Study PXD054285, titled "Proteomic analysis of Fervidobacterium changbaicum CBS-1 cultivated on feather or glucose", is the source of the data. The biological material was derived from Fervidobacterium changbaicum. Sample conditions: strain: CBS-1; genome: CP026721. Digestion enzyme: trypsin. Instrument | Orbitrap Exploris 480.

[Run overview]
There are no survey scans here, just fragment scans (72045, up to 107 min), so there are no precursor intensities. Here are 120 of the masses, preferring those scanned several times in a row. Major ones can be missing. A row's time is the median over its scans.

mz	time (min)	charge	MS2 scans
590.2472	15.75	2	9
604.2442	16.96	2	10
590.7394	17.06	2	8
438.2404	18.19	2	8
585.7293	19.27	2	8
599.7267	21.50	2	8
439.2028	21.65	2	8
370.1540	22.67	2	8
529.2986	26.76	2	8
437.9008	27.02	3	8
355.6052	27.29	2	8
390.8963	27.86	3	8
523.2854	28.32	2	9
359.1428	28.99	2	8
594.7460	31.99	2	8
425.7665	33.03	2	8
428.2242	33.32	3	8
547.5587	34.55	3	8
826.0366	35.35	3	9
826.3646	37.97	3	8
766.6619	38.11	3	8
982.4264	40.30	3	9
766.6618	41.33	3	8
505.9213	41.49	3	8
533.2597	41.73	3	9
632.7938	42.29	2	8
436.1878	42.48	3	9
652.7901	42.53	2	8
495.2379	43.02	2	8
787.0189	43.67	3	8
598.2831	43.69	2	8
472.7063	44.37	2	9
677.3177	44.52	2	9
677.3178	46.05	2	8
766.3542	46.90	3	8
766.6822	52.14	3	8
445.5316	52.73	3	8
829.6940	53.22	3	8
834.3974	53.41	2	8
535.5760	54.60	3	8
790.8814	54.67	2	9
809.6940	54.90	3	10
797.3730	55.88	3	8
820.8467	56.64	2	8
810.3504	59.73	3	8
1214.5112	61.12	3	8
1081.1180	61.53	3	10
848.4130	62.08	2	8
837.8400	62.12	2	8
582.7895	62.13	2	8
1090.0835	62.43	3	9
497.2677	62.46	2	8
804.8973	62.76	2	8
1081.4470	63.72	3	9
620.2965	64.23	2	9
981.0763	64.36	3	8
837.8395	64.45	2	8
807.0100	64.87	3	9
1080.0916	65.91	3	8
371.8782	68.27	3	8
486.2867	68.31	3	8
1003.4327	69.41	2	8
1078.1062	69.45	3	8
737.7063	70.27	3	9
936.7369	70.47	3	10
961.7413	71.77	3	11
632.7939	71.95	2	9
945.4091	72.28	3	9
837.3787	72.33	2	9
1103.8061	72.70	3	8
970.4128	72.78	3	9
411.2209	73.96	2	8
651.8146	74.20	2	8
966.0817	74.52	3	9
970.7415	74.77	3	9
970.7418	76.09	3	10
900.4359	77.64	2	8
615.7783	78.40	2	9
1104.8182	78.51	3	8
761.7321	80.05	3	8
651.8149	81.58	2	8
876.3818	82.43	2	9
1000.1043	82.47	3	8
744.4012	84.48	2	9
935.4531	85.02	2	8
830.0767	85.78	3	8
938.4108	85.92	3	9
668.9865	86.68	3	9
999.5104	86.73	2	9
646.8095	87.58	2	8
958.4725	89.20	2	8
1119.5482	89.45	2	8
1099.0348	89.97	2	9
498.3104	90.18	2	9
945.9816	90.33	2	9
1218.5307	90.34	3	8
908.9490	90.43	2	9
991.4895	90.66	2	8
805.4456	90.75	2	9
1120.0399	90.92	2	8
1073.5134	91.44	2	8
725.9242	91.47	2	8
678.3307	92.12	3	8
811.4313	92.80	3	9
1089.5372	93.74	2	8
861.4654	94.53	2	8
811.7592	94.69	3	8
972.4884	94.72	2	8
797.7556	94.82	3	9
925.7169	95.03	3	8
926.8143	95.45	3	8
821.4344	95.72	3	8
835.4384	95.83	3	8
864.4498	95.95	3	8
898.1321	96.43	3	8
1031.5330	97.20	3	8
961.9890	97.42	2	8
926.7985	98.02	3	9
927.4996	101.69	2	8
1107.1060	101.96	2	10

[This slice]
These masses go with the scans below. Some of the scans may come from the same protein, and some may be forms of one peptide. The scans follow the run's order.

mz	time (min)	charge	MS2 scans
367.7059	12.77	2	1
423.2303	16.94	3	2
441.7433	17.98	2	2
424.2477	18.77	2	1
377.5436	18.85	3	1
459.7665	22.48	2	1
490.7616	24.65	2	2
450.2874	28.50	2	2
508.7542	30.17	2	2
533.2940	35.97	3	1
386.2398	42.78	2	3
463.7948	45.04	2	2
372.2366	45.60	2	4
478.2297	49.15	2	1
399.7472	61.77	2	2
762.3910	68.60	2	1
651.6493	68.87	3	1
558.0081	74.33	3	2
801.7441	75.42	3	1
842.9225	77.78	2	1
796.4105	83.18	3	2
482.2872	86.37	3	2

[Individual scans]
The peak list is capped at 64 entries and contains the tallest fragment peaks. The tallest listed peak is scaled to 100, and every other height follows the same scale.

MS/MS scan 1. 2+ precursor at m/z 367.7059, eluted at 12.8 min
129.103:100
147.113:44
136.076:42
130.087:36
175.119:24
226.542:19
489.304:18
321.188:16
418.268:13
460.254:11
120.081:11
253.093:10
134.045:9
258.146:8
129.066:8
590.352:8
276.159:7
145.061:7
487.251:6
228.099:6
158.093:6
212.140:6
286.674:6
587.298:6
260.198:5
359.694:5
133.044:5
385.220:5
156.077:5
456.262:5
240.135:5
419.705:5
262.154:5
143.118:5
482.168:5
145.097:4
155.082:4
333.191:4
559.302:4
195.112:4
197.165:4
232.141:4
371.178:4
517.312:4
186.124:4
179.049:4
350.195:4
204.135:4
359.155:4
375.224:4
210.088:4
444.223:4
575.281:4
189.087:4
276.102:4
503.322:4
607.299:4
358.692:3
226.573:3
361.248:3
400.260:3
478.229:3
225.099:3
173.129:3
Peak labels: y1 = 147.113, y2 = 260.198, y3 = 361.248, y4 = 418.268, y5 = 489.304, y6 = 590.352, b2 = 145.061, y1-H2O = 129.103, y1-NH3 = 130.087, y4-H2O = 400.260, y6-H2O(2+) = 286.674, b3-H2O = 228.099
Best hit: GSTAGTIK
Confidence in the match: 99%
Alternative assignments: none close
Protein: Pyruvate synthase subunit PorA (porA, A0ABX5QS07)

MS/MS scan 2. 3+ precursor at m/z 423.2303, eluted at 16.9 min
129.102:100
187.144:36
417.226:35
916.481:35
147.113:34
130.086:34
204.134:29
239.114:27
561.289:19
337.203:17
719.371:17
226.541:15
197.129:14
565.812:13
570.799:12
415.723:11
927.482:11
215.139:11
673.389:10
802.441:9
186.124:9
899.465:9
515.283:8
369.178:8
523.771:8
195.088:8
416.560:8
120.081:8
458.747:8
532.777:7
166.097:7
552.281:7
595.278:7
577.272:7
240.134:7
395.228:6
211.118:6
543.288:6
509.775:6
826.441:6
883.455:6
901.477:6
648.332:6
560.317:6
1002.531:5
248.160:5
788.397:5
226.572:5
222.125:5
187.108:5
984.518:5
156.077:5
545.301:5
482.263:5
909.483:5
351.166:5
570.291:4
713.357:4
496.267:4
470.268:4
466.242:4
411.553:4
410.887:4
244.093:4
Peak labels: y1 = 147.113, y2 = 204.134, y5 = 560.317, y6(2+) = 337.203, y7 = 802.441, y8 = 916.481, y8(2+) = 458.747, y9(2+) = 515.283, y10(2+) = 565.812, b2 = 239.114, b4 = 466.242, b5 = 595.278, b9(2+) = 532.777, b10(2+) = 561.289, y1-H2O = 129.102, y1-NH3 = 130.086, y2-H2O = 186.124, y2-NH3 = 187.108, y5-NH3 = 543.288, y8-NH3 = 899.465, b5-H2O = 577.272, b9-H2O(2+) = 523.771, b10-H2O(2+) = 552.281, a2 = 211.118, prec-H2O(3+) = 417.226, int. TI-CO = 187.144, int. TI-H2O = 197.129, int. TI = 215.139, int. NE = 244.093
Best hit: HTINELRAEGK
Confidence in the match: 99%
Alternative assignments: none close
Protein: Pyruvate synthase subunit PorA (porA, A0ABX5QS07)

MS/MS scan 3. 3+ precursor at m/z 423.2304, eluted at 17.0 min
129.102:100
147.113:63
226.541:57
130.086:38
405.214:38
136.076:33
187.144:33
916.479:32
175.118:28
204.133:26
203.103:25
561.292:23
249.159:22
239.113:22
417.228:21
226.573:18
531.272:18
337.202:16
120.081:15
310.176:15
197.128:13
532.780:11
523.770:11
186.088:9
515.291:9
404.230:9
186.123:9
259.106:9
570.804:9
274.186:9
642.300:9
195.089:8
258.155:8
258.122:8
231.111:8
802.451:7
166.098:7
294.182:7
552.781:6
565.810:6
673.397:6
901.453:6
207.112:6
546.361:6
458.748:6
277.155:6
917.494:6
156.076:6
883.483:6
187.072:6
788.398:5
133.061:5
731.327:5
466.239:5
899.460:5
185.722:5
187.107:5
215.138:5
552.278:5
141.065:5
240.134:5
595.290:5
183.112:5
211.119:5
Same precursor as scan 2 and at about the same time. The peaks in common include that scan's y1, y2, y6(2+), y7, y8, y8(2+), y9(2+) and y10(2+).
Peak labels: y1 = 147.113, y2 = 204.133, y6 = 673.397, y6(2+) = 337.202, y7 = 802.451, y8 = 916.479, y8(2+) = 458.748, y9(2+) = 515.291, y10(2+) = 565.810, b2 = 239.113, b4 = 466.239, b5 = 595.290, b9(2+) = 532.780, b10(2+) = 561.292, y1-H2O = 129.102, y1-NH3 = 130.086, y2-H2O = 186.123, y2-NH3 = 187.107, y8-NH3 = 899.460, b8-H2O = 917.494, b9-H2O(2+) = 523.770, b10-H2O(2+) = 552.278, b10-NH3(2+) = 552.781, a2 = 211.119, prec-H2O(3+) = 417.228
Best hit: HTINELRAEGK
Confidence in the match: 99%
Alternative assignments: none close
Protein: Pyruvate synthase subunit PorA (porA, A0ABX5QS07)

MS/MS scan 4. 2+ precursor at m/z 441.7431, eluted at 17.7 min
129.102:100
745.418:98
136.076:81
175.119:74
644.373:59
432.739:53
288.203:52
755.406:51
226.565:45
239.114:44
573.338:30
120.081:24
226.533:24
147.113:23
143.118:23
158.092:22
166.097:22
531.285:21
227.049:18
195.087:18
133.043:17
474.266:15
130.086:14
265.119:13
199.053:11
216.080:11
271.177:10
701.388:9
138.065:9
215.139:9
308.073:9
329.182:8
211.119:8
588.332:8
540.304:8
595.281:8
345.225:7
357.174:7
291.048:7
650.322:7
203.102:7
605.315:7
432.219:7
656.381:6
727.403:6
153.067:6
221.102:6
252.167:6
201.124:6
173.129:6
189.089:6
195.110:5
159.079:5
Against scan 2, the neutral mass is about 385.20 Da lighter. Recurring here: scan 2's b2 and b5. Moved by the same mass: scan 2's y5 to 175.119 (y1 here), y8 to 531.285 (y4 here).
Peak labels: y1 = 175.119, y2 = 288.203, y4 = 531.285, y5 = 644.373, y6 = 745.418, b2 = 239.114, b5 = 595.281, y1-NH3 = 158.092, y2-NH3 = 271.177, y6-H2O = 727.403, b2-H2O = 221.102, a2 = 211.119, prec-H2O(2+) = 432.739, int. TIN = 329.182, int. INE = 357.174
Best hit: HTINELR
Confidence in the match: 98%
Alternative assignments: none close
Protein: Pyruvate synthase subunit PorA (porA, A0ABX5QS07)

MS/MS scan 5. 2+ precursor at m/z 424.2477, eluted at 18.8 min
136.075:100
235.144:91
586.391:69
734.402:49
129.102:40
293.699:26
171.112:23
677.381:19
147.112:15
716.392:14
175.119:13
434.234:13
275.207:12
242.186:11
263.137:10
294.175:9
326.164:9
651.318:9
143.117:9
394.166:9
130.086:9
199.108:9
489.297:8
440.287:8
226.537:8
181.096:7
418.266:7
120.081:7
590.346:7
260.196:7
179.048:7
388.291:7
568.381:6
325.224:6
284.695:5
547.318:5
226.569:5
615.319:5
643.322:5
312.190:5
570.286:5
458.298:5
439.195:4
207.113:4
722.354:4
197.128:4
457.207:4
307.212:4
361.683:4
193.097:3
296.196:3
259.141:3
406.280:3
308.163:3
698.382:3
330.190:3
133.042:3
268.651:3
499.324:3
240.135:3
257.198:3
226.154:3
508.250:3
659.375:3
Relative to scan 1, this peptide measures about 113.08 Da heavier. Recurring here: that scan's y1, y2, y4, y5 and y6.
Peak labels: y1 = 147.112, y2 = 260.196, y4 = 418.266, y5 = 489.297, y6 = 590.346, y7 = 677.381, y8 = 734.402, b2 = 171.112, y1-H2O = 129.102, y1-NH3 = 130.086, y2-H2O = 242.186, y7-H2O = 659.375, y7-H2O(2+) = 330.190, y8-H2O = 716.392, b3-H2O = 240.135, b7-H2O = 570.286, a2 = 143.117
Best hit: LGSTAGTIK
Confidence in the match: 99%
Alternative assignments: none close
Protein: Pyruvate synthase subunit PorA (porA, A0ABX5QS07)

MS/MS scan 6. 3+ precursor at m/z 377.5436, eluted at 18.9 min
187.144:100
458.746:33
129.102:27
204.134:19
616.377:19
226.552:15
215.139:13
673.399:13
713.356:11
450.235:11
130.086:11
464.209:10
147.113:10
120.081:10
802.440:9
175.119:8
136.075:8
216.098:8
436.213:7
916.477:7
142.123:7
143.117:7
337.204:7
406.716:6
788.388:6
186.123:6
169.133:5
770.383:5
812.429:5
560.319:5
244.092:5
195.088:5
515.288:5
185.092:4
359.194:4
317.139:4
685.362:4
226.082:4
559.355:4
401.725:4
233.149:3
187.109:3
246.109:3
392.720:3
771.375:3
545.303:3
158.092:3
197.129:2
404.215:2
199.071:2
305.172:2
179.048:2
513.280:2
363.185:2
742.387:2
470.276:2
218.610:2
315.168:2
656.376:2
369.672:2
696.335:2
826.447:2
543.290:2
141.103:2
Against scan 2, the neutral mass is about 137.06 Da lighter. The peaks in common include scan 2's y1, y2, y5, y6(2+), y7, y8, y8(2+) and y9(2+).
Peak labels: y1 = 147.113, y2 = 204.134, y4 = 404.215, y5 = 560.319, y6 = 673.399, y6(2+) = 337.204, y7 = 802.440, y7(2+) = 401.725, y8 = 916.477, y8(2+) = 458.746, y9(2+) = 515.288, b2 = 215.139, y1-H2O = 129.102, y1-NH3 = 130.086, y2-H2O = 186.123, y2-NH3 = 187.109, y3-H2O = 315.168, y5-NH3 = 543.290, y6-NH3 = 656.376, y7-H2O(2+) = 392.720, y8-NH3(2+) = 450.235, b2-H2O = 197.129, a2 = 187.144, int. NE-CO = 216.098, int. NE-H2O = 226.082, int. NE = 244.092, int. NELR = 513.280
Best hit: TINELRAEGK
Confidence in the match: 99%
Alternative assignments: none close
Protein: Pyruvate synthase subunit PorA (porA, A0ABX5QS07)

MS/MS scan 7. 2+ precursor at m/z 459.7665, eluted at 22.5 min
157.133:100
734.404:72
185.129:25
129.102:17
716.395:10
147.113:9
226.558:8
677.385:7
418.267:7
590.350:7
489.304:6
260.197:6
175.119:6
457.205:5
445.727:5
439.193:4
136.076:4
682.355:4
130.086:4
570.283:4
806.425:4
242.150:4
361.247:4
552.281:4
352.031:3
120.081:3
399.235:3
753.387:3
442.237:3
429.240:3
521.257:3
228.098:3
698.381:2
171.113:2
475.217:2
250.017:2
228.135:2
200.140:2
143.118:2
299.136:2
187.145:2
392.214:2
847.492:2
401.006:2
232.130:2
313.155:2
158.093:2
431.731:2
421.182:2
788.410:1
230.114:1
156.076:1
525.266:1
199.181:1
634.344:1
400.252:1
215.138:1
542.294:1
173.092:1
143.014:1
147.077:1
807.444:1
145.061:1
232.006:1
Relative to scan 5, this peptide measures about 71.04 Da heavier. Shared peaks include that scan's y1, y2, y4, y5, y6, y7 and y8. Shifted by that mass: that scan's b2 to 242.150 (b3 here).
Peak labels: y1 = 147.113, y2 = 260.197, y3 = 361.247, y4 = 418.267, y5 = 489.304, y6 = 590.350, y7 = 677.385, y8 = 734.404, y9 = 847.492, b2 = 185.129, b3 = 242.150, y1-H2O = 129.102, y1-NH3 = 130.086, y4-H2O = 400.252, y8-H2O = 716.395, a2 = 157.133, int. LG-CO = 143.118, int. GS = 145.061, int. LG = 171.113, int. TA = 173.092, int. TI-CO = 187.145, int. TI = 215.138, int. TAG = 230.114
Best hit: ALGSTAGTIK
Confidence in the match: 99%
Alternative assignments: none close
Protein: Pyruvate synthase subunit PorA (porA, A0ABX5QS07)

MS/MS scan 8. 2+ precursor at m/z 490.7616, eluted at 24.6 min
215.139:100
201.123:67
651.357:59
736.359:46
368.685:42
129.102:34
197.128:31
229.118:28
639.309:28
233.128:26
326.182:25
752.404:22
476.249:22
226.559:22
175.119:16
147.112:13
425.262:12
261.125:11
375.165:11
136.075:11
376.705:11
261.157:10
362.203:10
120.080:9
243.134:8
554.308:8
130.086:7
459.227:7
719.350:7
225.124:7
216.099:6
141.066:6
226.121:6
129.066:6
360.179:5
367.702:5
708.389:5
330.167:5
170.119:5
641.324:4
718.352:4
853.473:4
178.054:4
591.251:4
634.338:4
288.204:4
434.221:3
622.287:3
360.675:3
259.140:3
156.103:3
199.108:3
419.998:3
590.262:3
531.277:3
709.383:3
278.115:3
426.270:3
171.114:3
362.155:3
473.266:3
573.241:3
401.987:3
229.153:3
Peak labels: y1 = 175.119, y2 = 288.204, y3 = 425.262, y4 = 554.308, y5 = 651.357, y5(2+) = 326.182, y6 = 752.404, y6(2+) = 376.705, b2 = 229.118, b3 = 330.167, y6-H2O(2+) = 367.702, a2 = 201.123
Best hit: DITPEHIR
Confidence in the match: 99%
Alternative assignments: none close
Protein: Pyruvate synthase subunit PorA (porA, A0ABX5QS07)

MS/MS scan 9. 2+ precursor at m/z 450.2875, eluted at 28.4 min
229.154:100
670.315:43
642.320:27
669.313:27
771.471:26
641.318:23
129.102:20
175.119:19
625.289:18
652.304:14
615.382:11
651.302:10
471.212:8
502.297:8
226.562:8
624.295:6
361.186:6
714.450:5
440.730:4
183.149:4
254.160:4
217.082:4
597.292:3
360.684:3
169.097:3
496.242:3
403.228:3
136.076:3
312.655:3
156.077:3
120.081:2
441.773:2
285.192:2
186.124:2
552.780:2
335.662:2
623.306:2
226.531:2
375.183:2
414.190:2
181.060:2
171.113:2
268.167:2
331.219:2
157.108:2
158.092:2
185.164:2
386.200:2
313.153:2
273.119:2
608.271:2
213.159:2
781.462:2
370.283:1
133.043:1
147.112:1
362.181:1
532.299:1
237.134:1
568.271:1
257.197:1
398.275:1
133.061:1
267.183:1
Peak labels: y1 = 175.119, y3 = 403.228, y4 = 502.297, y5 = 615.382, y6 = 714.450, y7 = 771.471, b2 = 186.124, b3 = 285.192, b4 = 398.275, y1-H2O = 157.108, y1-NH3 = 158.092, y2-NH3 = 273.119, y3-NH3 = 386.200, b2-NH3 = 169.097, b3-H2O = 267.183, b3-NH3 = 268.167, a3 = 257.197, a4 = 370.283, prec-NH3(2+) = 441.773
Best hit: KGVIVLDR
Confidence in the match: 99%
Alternative assignments: none close
Protein: Pyruvate synthase subunit PorA (porA, A0ABX5QS07)

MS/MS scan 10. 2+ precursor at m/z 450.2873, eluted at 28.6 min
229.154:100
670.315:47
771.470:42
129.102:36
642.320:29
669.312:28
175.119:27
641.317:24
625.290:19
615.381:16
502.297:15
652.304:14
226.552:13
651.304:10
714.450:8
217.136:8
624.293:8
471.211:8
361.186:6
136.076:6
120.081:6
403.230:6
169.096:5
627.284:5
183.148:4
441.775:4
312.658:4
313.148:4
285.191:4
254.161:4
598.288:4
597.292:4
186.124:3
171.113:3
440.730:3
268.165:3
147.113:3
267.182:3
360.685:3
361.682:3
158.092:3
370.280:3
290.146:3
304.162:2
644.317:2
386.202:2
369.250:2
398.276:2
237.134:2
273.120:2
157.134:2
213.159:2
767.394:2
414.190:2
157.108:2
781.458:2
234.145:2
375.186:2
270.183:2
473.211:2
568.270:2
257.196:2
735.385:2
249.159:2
The same precursor as scan 9 and at about the same time. Recurring here: scan 9's b3, b4, y1, y3, y4, y5, y6 and y7.
Peak labels: y1 = 175.119, y2 = 290.146, y3 = 403.230, y4 = 502.297, y5 = 615.381, y6 = 714.450, y7 = 771.470, b2 = 186.124, b3 = 285.191, b4 = 398.276, y1-H2O = 157.108, y1-NH3 = 158.092, y2-NH3 = 273.120, y3-NH3 = 386.202, b2-NH3 = 169.096, b3-H2O = 267.182, b3-NH3 = 268.165, a3 = 257.196, a4 = 370.280, prec-NH3(2+) = 441.775, int. GVI = 270.183, int. GVIV = 369.250
Best hit: KGVIVLDR
Confidence in the match: 99%
Alternative assignments: none close
Protein: Pyruvate synthase subunit PorA (porA, A0ABX5QS07)

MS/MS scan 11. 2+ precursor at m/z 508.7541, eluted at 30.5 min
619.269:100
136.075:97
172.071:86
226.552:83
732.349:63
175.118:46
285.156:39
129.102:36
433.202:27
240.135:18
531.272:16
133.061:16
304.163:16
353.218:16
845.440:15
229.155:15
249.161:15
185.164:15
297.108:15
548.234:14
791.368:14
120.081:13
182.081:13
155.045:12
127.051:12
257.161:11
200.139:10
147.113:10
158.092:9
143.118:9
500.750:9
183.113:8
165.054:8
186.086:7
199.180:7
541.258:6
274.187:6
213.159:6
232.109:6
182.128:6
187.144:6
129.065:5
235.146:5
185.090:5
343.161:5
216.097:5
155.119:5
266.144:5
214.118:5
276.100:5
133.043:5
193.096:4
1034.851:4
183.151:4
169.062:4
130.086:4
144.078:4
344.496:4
Peak labels: y1 = 175.118, y2 = 304.163, y3 = 433.202, y4 = 548.234, y5 = 619.269, y6 = 732.349, y7 = 845.440, b2 = 172.071, b3 = 285.156, y1-NH3 = 158.092, b2-NH3 = 155.045, a2 = 144.078, a3 = 257.161
Best hit: GNLIADEER
Confidence in the match: 99%
Alternative assignments: none close
Protein: Pyruvate synthase subunit PorA (porA, A0ABX5QS07)

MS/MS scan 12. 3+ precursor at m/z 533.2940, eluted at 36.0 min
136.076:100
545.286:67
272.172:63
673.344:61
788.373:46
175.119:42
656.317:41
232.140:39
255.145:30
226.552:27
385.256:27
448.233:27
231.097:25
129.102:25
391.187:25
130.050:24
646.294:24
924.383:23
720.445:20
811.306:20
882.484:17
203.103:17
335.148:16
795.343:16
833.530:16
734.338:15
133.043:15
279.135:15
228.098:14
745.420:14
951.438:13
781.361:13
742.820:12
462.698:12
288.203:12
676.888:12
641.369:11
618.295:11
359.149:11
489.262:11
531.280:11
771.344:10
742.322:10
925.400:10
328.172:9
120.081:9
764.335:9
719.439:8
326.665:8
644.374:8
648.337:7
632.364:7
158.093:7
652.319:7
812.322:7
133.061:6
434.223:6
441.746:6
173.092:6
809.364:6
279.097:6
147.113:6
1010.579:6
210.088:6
Against scan 4, the neutral mass is about 715.39 Da heavier. The peaks in common include that scan's y1, y2, y4, y5 and y6.
Peak labels: y1 = 175.119, y2 = 288.203, y4 = 531.280, y5 = 644.374, y6 = 745.420, y7 = 882.484, y7(2+) = 441.746, y8 = 1010.579, y11(2+) = 641.369, y12(2+) = 676.888, y1-NH3 = 158.093, y11-H2O(2+) = 632.364, b3-H2O = 228.098
Best hit: GSTAGTIKHTINELR
Confidence in the match: 90%
Alternative assignments: none close
Protein: Pyruvate synthase subunit PorA (porA, A0ABX5QS07)

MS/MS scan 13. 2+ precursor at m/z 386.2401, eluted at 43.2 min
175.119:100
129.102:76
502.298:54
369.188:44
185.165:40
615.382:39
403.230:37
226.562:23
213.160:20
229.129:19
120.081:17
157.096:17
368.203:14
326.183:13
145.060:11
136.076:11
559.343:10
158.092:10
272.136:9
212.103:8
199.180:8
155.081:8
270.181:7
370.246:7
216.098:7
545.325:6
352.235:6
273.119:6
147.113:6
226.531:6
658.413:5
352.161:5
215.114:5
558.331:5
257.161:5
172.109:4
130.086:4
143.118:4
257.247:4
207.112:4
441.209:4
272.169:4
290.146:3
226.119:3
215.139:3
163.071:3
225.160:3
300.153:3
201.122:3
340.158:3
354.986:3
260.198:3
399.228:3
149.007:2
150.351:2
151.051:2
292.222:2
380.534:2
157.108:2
Relative to scan 10, this peptide measures about 128.09 Da lighter. Shared peaks include that scan's y1, y2, y3, y4 and y5. Shifted by that mass: that scan's b3 to 157.096 (b2 here), b4 to 270.181 (b3 here).
Peak labels: y1 = 175.119, y2 = 290.146, y3 = 403.230, y4 = 502.298, y5 = 615.382, b2 = 157.096, b3 = 270.181, y1-H2O = 157.108, y1-NH3 = 158.092, y2-H2O = 272.136, y2-NH3 = 273.119, a2 = 129.102, int. VI-CO = 185.165, int. VI = 213.160
Best hit: GVIVLDR
Confidence in the match: 80%
Alternative assignments: none of these (20%)
Protein: Pyruvate synthase subunit PorA (porA, A0ABX5QS07), if the peptide is right

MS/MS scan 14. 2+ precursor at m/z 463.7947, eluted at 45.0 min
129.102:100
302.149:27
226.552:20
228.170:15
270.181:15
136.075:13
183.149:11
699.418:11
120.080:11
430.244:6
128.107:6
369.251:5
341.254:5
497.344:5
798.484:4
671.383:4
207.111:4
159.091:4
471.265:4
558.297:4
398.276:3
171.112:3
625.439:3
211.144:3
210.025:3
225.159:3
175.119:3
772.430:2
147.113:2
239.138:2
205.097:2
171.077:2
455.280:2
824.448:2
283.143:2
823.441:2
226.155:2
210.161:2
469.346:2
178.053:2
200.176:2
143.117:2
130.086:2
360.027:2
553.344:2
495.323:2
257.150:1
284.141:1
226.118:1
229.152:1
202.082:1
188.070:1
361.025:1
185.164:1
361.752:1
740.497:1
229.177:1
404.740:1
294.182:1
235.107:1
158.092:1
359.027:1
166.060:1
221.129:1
Peak labels: y1 = 205.097, y2 = 302.149, y3 = 430.244, y6 = 699.418, y7 = 798.484, b2 = 228.170, b4 = 398.276, b5 = 497.344, b6 = 625.439, b7(2+) = 361.752, y2-H2O = 284.141, b2-H2O = 210.161, b2-NH3 = 211.144, a2 = 200.176, a5 = 469.346, prec-NH3(2+) = 455.280, int. VGL = 270.181, int. LVK = 341.254, int. VGLV = 369.251, immonium W = 159.091
Best hit: KVGLVKPW
Confidence in the match: 98%
Alternative assignments: none close
Protein: Pyruvate synthase subunit PorA (porA, A0ABX5QS07)

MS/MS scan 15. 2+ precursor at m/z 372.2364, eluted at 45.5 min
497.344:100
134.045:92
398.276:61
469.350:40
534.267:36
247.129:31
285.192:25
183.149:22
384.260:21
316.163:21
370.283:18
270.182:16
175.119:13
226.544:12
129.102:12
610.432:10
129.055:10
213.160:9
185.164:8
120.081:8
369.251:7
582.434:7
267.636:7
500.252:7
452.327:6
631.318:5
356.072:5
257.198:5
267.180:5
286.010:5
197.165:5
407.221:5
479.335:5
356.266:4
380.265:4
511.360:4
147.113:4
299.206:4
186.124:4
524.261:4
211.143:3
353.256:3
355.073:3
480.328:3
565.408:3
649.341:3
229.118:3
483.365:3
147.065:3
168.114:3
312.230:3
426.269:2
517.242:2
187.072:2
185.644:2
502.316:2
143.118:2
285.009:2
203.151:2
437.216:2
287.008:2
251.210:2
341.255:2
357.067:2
Against scan 10, this peptide measures about 156.10 Da lighter. Shared peaks include scan 10's b2, b3 and b4. Moved by the same mass: scan 10's y2 to 134.045 (y1 here), y3 to 247.129 (y2 here).
Peak labels: y1 = 134.045, y2 = 247.129, b2 = 186.124, b3 = 285.192, b4 = 398.276, b5 = 497.344, b6 = 610.432, y2-H2O = 229.118, b2-H2O = 168.114, b3-H2O = 267.180, b4-H2O = 380.265, b5-H2O = 479.335, a3 = 257.198, a4 = 370.283, a5 = 469.350, a6 = 582.434, int. VI-CO = 185.164, int. VI = 213.160, int. GVI = 270.182, int. VIV = 312.230, int. GVIV = 369.251
Best hit: KGVIVLD
Confidence in the match: 95%
Alternative assignments: none close
Protein: Pyruvate synthase subunit PorA (porA, A0ABX5QS07)

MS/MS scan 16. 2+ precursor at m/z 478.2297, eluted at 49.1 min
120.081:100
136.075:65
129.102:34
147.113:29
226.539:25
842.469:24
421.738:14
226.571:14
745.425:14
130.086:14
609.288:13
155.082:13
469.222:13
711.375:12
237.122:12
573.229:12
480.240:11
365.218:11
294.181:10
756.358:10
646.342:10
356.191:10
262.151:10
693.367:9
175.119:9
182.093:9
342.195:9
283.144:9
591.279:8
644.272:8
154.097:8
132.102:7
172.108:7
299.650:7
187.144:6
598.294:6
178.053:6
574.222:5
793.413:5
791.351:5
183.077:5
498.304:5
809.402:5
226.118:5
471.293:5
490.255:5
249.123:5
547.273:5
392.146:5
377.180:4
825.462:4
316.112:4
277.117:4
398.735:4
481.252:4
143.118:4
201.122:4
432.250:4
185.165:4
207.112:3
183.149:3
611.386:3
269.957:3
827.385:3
Peak labels: y1 = 147.113, y2 = 294.181, y3 = 365.218, y4 = 480.240, y5 = 609.288, y6 = 756.358, y7 = 827.385, y1-H2O = 129.102, y1-NH3 = 130.086, y5-H2O = 591.279, b2-H2O = 182.093, b2-NH3 = 183.077, b5-H2O = 573.229, b6-H2O = 644.272, a2 = 172.108, prec-H2O(2+) = 469.222, int. EDA = 316.112, int. FED = 392.146, immonium F = 120.081
Best hit: QAFEDAFK
Confidence in the match: 99%
Alternative assignments: none close
Protein: Pyruvate synthase subunit PorA (porA, A0ABX5QS07)

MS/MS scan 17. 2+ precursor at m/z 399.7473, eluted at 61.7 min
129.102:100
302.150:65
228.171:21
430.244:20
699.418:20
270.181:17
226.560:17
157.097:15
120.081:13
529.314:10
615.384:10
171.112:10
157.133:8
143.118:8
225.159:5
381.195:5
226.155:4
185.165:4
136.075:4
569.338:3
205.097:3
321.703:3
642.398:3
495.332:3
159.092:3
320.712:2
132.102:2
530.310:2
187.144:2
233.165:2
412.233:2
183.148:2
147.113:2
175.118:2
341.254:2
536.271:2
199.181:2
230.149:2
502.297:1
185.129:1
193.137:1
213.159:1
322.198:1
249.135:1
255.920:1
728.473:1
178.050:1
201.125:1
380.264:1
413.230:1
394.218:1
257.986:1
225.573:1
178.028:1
Compared with scan 14, this peptide measures about 128.09 Da lighter. The peaks in common include scan 14's y1, y2, y3 and y6. Shifted by that mass: that scan's b4 to 270.181 (b3 here).
Peak labels: y1 = 205.097, y2 = 302.150, y3 = 430.244, y4 = 529.314, y5 = 642.398, y5(2+) = 321.703, y6 = 699.418, b2 = 157.097, b3 = 270.181, y3-H2O = 412.233, a2 = 129.102, int. GL-CO = 143.118, int. GL = 171.112, int. LV-CO = 185.165, int. LV = 213.159, int. KP = 226.155, int. VK = 228.171, int. LVK = 341.254, immonium W = 159.092
Best hit: VGLVKPW
Confidence in the match: 99%
Alternative assignments: none close
Protein: Pyruvate synthase subunit PorA (porA, A0ABX5QS07)

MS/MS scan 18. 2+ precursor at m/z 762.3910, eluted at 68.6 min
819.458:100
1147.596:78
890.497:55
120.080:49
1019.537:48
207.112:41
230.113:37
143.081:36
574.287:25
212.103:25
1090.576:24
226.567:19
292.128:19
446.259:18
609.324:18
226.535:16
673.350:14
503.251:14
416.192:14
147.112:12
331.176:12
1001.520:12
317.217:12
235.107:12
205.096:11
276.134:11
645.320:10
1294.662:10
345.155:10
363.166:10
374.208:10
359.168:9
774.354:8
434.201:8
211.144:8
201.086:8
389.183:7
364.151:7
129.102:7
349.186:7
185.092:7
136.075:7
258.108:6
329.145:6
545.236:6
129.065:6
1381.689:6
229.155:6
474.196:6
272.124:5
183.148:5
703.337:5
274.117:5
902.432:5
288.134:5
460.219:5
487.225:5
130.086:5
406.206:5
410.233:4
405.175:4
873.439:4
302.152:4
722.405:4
Peak labels: y1 = 147.112, y3 = 317.217, y4 = 446.259, y5 = 609.324, y6 = 722.405, y7 = 819.458, y7(2+) = 410.233, y8 = 890.497, y9 = 1019.537, y10 = 1090.576, y11 = 1147.596, y12 = 1294.662, y13 = 1381.689, b2 = 143.081, b3 = 230.113, b5 = 434.201, y1-H2O = 129.102, y1-NH3 = 130.086, y2-NH3 = 229.155, y9-H2O = 1001.520, b3-H2O = 212.103, b4-H2O = 359.168, b5-H2O = 416.192, b6-H2O = 487.225, a5 = 406.206, int. GA = 129.065, int. PL-CO = 183.148, int. AE = 201.086, int. FG = 205.096, int. SF-CO = 207.112, int. PL = 211.144, int. SF = 235.107, int. GAE = 258.108, int. AEA = 272.124, int. SFG-H2O = 274.117, int. FGA = 276.134, int. SFG = 292.128, int. GAEA = 329.145, int. ASFG = 363.166, int. YEA = 364.151, int. PLY = 374.208, int. FGAE = 405.175, int. PLYE = 503.251, int. PLYEA = 574.287, int. PLYEAV = 673.350, immonium F = 120.080, immonium Y = 136.075
Best hit: AASFGAEAPLYEAVK
Confidence in the match: 99%
Alternative assignments: none close
Protein: Pyruvate synthase subunit PorA (porA, A0ABX5QS07)

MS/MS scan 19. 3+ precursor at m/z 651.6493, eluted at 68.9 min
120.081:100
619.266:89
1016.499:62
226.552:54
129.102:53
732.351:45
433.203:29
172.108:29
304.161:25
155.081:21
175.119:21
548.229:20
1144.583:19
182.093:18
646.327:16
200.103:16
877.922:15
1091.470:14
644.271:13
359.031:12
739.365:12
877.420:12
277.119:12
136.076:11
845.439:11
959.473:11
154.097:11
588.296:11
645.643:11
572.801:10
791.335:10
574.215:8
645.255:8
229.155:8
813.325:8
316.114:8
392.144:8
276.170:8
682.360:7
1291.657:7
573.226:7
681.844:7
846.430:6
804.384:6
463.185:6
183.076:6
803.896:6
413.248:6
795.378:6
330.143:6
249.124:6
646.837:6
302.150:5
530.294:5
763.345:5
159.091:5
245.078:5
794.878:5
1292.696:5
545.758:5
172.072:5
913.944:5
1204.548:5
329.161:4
Compared with scan 11, the neutral mass is about 936.43 Da heavier. Shared peaks include that scan's y1, y2, y3, y4, y5, y6 and y7.
Peak labels: y1 = 175.119, y2 = 304.161, y3 = 433.203, y4 = 548.229, y5 = 619.266, y6 = 732.351, y7 = 845.439, y8 = 959.473, y9 = 1016.499, y10 = 1144.583, y10(2+) = 572.801, y11 = 1291.657, y11(2+) = 646.327, y13(2+) = 739.365, y15(2+) = 877.420, b2 = 200.103, y14-H2O(2+) = 794.878, y14-NH3(2+) = 795.378, b2-H2O = 182.093, b2-NH3 = 183.076, b3-H2O = 329.161, b3-NH3 = 330.143, b5-H2O = 573.226, b5-NH3 = 574.215, b6-H2O = 644.271, b6-NH3 = 645.255, b7-H2O = 791.335, b10-NH3 = 1091.470, b11-NH3 = 1204.548, a2 = 172.108, prec-H2O(3+) = 645.643, int. GN = 172.072, int. ED = 245.078, int. FE-CO = 249.124, int. FK = 276.170, int. FE = 277.119, int. EDA = 316.114, int. FED = 392.144, int. KGNL = 413.248, int. AFED = 463.185, immonium F = 120.081, y15(2+) isotope = 877.922
Best hit: QAFEDAFKGNLIADEER
Confidence in the match: 99%
Alternative assignments: none close
Protein: Pyruvate synthase subunit PorA (porA, A0ABX5QS07)

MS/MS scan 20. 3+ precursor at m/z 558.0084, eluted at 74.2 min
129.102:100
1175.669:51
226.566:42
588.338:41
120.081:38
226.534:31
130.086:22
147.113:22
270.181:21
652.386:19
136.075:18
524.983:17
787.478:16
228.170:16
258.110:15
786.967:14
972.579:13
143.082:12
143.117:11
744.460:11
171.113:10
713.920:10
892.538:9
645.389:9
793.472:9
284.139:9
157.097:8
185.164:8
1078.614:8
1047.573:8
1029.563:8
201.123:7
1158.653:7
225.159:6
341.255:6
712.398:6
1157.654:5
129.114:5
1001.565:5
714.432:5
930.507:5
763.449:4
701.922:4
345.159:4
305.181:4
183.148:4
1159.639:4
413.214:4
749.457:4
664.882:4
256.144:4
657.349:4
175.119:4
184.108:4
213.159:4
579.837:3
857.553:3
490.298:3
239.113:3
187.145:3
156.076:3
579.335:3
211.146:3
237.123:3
Compared with scan 17, the neutral mass is about 873.52 Da heavier. Recurring here: that scan's b2 and b3. Moved by the same mass: scan 17's y1 to 1078.614 (y8 here), y2 to 1175.669 (y9 here).
Peak labels: y1 = 147.113, y4 = 490.298, y6 = 793.472, y7 = 892.538, y8 = 1078.614, y9 = 1175.669, y9(2+) = 588.338, y10(2+) = 652.386, y11(2+) = 701.922, y13(2+) = 786.967, y13(3+) = 524.983, b2 = 157.097, b3 = 270.181, b12(2+) = 713.920, b13(2+) = 763.449, y1-NH3 = 130.086, y2-H2O = 228.170, y9-NH3 = 1158.653, a2 = 129.102, int. GL-CO = 143.117, int. GL = 171.113, int. LV-CO = 185.164, int. LV = 213.159, int. PW-CO = 256.144, int. PW = 284.139, int. LVK = 341.255, immonium F = 120.081, immonium R = 129.114
Best hit: VGLVKPWVFRPFVK
Confidence in the match: 99%
Alternative assignments: none close
Protein: Pyruvate synthase subunit PorA (porA, A0ABX5QS07)

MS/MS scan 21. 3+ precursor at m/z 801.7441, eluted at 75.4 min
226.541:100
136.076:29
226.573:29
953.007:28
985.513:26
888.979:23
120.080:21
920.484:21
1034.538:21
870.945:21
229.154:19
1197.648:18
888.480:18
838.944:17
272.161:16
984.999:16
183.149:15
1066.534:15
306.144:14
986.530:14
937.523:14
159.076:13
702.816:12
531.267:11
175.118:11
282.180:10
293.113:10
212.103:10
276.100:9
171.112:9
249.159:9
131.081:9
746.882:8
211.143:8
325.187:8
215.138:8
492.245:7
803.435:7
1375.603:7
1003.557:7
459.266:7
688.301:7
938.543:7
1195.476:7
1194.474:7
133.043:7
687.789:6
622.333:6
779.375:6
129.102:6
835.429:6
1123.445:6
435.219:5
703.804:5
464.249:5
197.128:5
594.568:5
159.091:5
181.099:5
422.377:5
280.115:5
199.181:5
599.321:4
Peak labels: y1 = 175.118, y5 = 459.266, y6 = 622.333, y15(2+) = 835.429, y16(2+) = 870.945, y17(2+) = 920.484, y18(2+) = 984.999, y19(2+) = 1066.534, b2 = 159.076, b3 = 272.161, b4 = 435.219, b9 = 1003.557, y16-CH4SO(2+) = 838.944, y17-CH4SO(2+) = 888.480, y18-CH4SO(2+) = 953.007, y19-CH4SO(2+) = 1034.538, b9-NH3 = 986.530, a2 = 131.081, immonium Y = 136.076, y17-CH4SO(2+) isotope = 888.979
Best hit: SALYEVALRPQM[Oxidation]GSYVYGLGGR
Confidence in the match: 90%
Alternative assignments: none close
Protein: Pyruvate synthase subunit PorA (porA, A0ABX5QS07)

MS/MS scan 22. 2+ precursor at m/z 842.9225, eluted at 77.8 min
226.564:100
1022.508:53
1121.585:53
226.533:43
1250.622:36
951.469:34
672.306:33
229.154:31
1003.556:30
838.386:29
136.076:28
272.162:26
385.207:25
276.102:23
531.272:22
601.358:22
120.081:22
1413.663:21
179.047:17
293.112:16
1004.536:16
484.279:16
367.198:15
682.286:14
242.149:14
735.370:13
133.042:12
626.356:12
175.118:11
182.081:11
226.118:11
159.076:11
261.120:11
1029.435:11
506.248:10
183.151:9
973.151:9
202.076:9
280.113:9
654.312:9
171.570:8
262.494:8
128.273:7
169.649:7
Compared with scan 21, the neutral mass is about 718.38 Da lighter. The peaks in common include that scan's b2, b3 and b9.
Peak labels: y1 = 182.081, y6 = 682.286, y7 = 838.386, y8 = 951.469, y9 = 1022.508, y10 = 1121.585, y11 = 1250.622, y12 = 1413.663, b2 = 159.076, b3 = 272.162, b9 = 1003.556, int. MGS = 276.102, immonium Y = 136.076
Best hit: SALYEVALRPQMGSY
Confidence in the match: 99%
Alternative assignments: none close
Protein: Pyruvate synthase subunit PorA (porA, A0ABX5QS07)

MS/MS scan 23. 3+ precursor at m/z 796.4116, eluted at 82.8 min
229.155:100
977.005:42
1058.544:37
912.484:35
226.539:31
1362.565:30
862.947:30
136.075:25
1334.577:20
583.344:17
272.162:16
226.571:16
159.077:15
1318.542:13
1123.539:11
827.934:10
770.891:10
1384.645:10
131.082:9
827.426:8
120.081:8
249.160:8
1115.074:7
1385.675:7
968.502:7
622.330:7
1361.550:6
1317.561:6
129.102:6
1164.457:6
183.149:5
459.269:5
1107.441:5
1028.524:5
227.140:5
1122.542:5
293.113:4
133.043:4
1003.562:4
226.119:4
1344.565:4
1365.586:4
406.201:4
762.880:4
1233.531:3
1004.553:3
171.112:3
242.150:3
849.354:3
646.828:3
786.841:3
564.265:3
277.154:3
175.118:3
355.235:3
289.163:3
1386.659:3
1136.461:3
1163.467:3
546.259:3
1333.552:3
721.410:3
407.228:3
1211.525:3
Against scan 21, this peptide measures about 16.00 Da lighter. Shared peaks include that scan's b2, b3, b9, y1, y5 and y6. Moved by the same mass, divided by the ion's charge: scan 21's y15(2+) to 827.426, y16(2+) to 862.947, y17(2+) to 912.484, y18(2+) to 977.005, y19(2+) to 1058.544.
Peak labels: y1 = 175.118, y3 = 289.163, y5 = 459.269, y6 = 622.330, y7 = 721.410, y10 = 1028.524, y13 = 1384.645, y14(2+) = 770.891, y15(2+) = 827.426, y16(2+) = 862.947, y17(2+) = 912.484, y18(2+) = 977.005, y19(2+) = 1058.544, y20(2+) = 1115.074, b2 = 159.077, b3 = 272.162, b5 = 564.265, b9 = 1003.562, y18-NH3(2+) = 968.502, b5-H2O = 546.259, a2 = 131.082, int. VA = 171.112, int. PQ = 226.119, int. LY-CO = 249.160, int. LY = 277.154, int. YE = 293.113, immonium Y = 136.075, y15(2+) isotope = 827.934
Best hit: SALYEVALRPQMGSYVYGLGGR
Confidence in the match: 99%
Alternative assignments: none close
Protein: Pyruvate synthase subunit PorA (porA, A0ABX5QS07)

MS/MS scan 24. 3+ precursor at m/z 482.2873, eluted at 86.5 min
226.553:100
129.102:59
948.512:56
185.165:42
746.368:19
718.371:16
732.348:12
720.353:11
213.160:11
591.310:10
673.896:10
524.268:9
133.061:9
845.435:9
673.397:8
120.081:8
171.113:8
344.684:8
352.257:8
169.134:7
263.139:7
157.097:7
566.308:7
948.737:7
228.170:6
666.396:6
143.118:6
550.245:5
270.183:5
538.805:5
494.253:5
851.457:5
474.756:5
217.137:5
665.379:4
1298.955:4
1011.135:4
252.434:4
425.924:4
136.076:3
Compared with scan 20, the neutral mass is about 227.16 Da lighter. The peaks in common include that scan's b2 and b3. Shifted by that mass: that scan's y4 to 263.139 (y2 here), y6 to 566.308 (y4 here), y7 to 665.379 (y5 here), y8 to 851.457 (y6 here), y9 to 948.512 (y7 here).
Peak labels: y2 = 263.139, y4 = 566.308, y5 = 665.379, y6 = 851.457, y7 = 948.512, y7(2+) = 474.756, y8(2+) = 538.805, y11(2+) = 673.397, b2 = 157.097, b3 = 270.183, a2 = 129.102, immonium F = 120.081, y11(2+) isotope = 673.896
Best hit: VGLVKPWVFRPF
Confidence in the match: 99%
Alternative assignments: none close
Protein: Pyruvate synthase subunit PorA (porA, A0ABX5QS07)

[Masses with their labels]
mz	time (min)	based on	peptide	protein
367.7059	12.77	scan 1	GSTAGTIK	porA
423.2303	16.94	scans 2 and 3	HTINELRAEGK	porA
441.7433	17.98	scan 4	HTINELR	porA
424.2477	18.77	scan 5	LGSTAGTIK	porA
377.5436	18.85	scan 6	TINELRAEGK	porA
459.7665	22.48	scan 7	ALGSTAGTIK	porA
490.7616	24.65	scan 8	DITPEHIR	porA
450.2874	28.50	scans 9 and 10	KGVIVLDR	porA
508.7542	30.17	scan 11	GNLIADEER	porA
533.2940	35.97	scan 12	GSTAGTIKHTINELR	porA
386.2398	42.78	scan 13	GVIVLDR (uncertain)	porA, if the peptide is right
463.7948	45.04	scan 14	KVGLVKPW	porA
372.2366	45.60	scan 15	KGVIVLD	porA
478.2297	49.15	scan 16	QAFEDAFK	porA
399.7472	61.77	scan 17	VGLVKPW	porA
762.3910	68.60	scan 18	AASFGAEAPLYEAVK	porA
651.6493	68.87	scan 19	QAFEDAFKGNLIADEER	porA
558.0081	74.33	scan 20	VGLVKPWVFRPFVK	porA
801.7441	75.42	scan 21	SALYEVALRPQM[Oxidation]GSYVYGLGGR	porA
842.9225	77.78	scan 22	SALYEVALRPQMGSY	porA
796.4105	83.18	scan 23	SALYEVALRPQMGSYVYGLGGR	porA
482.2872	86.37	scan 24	VGLVKPWVFRPF	porA

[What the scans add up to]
- Scans 1, 2, 3, 4, 5, 6, 7, 8, 9, 10, 11, 12, 14, 15, 16, 17, 18, 19, 20, 21, 22, 23 and 24: 20 peptides of Pyruvate synthase subunit PorA (porA, A0ABX5QS07). These scans cover residues 268-303 and 314-383 of its 389 residues. Scan 13 may belong here too.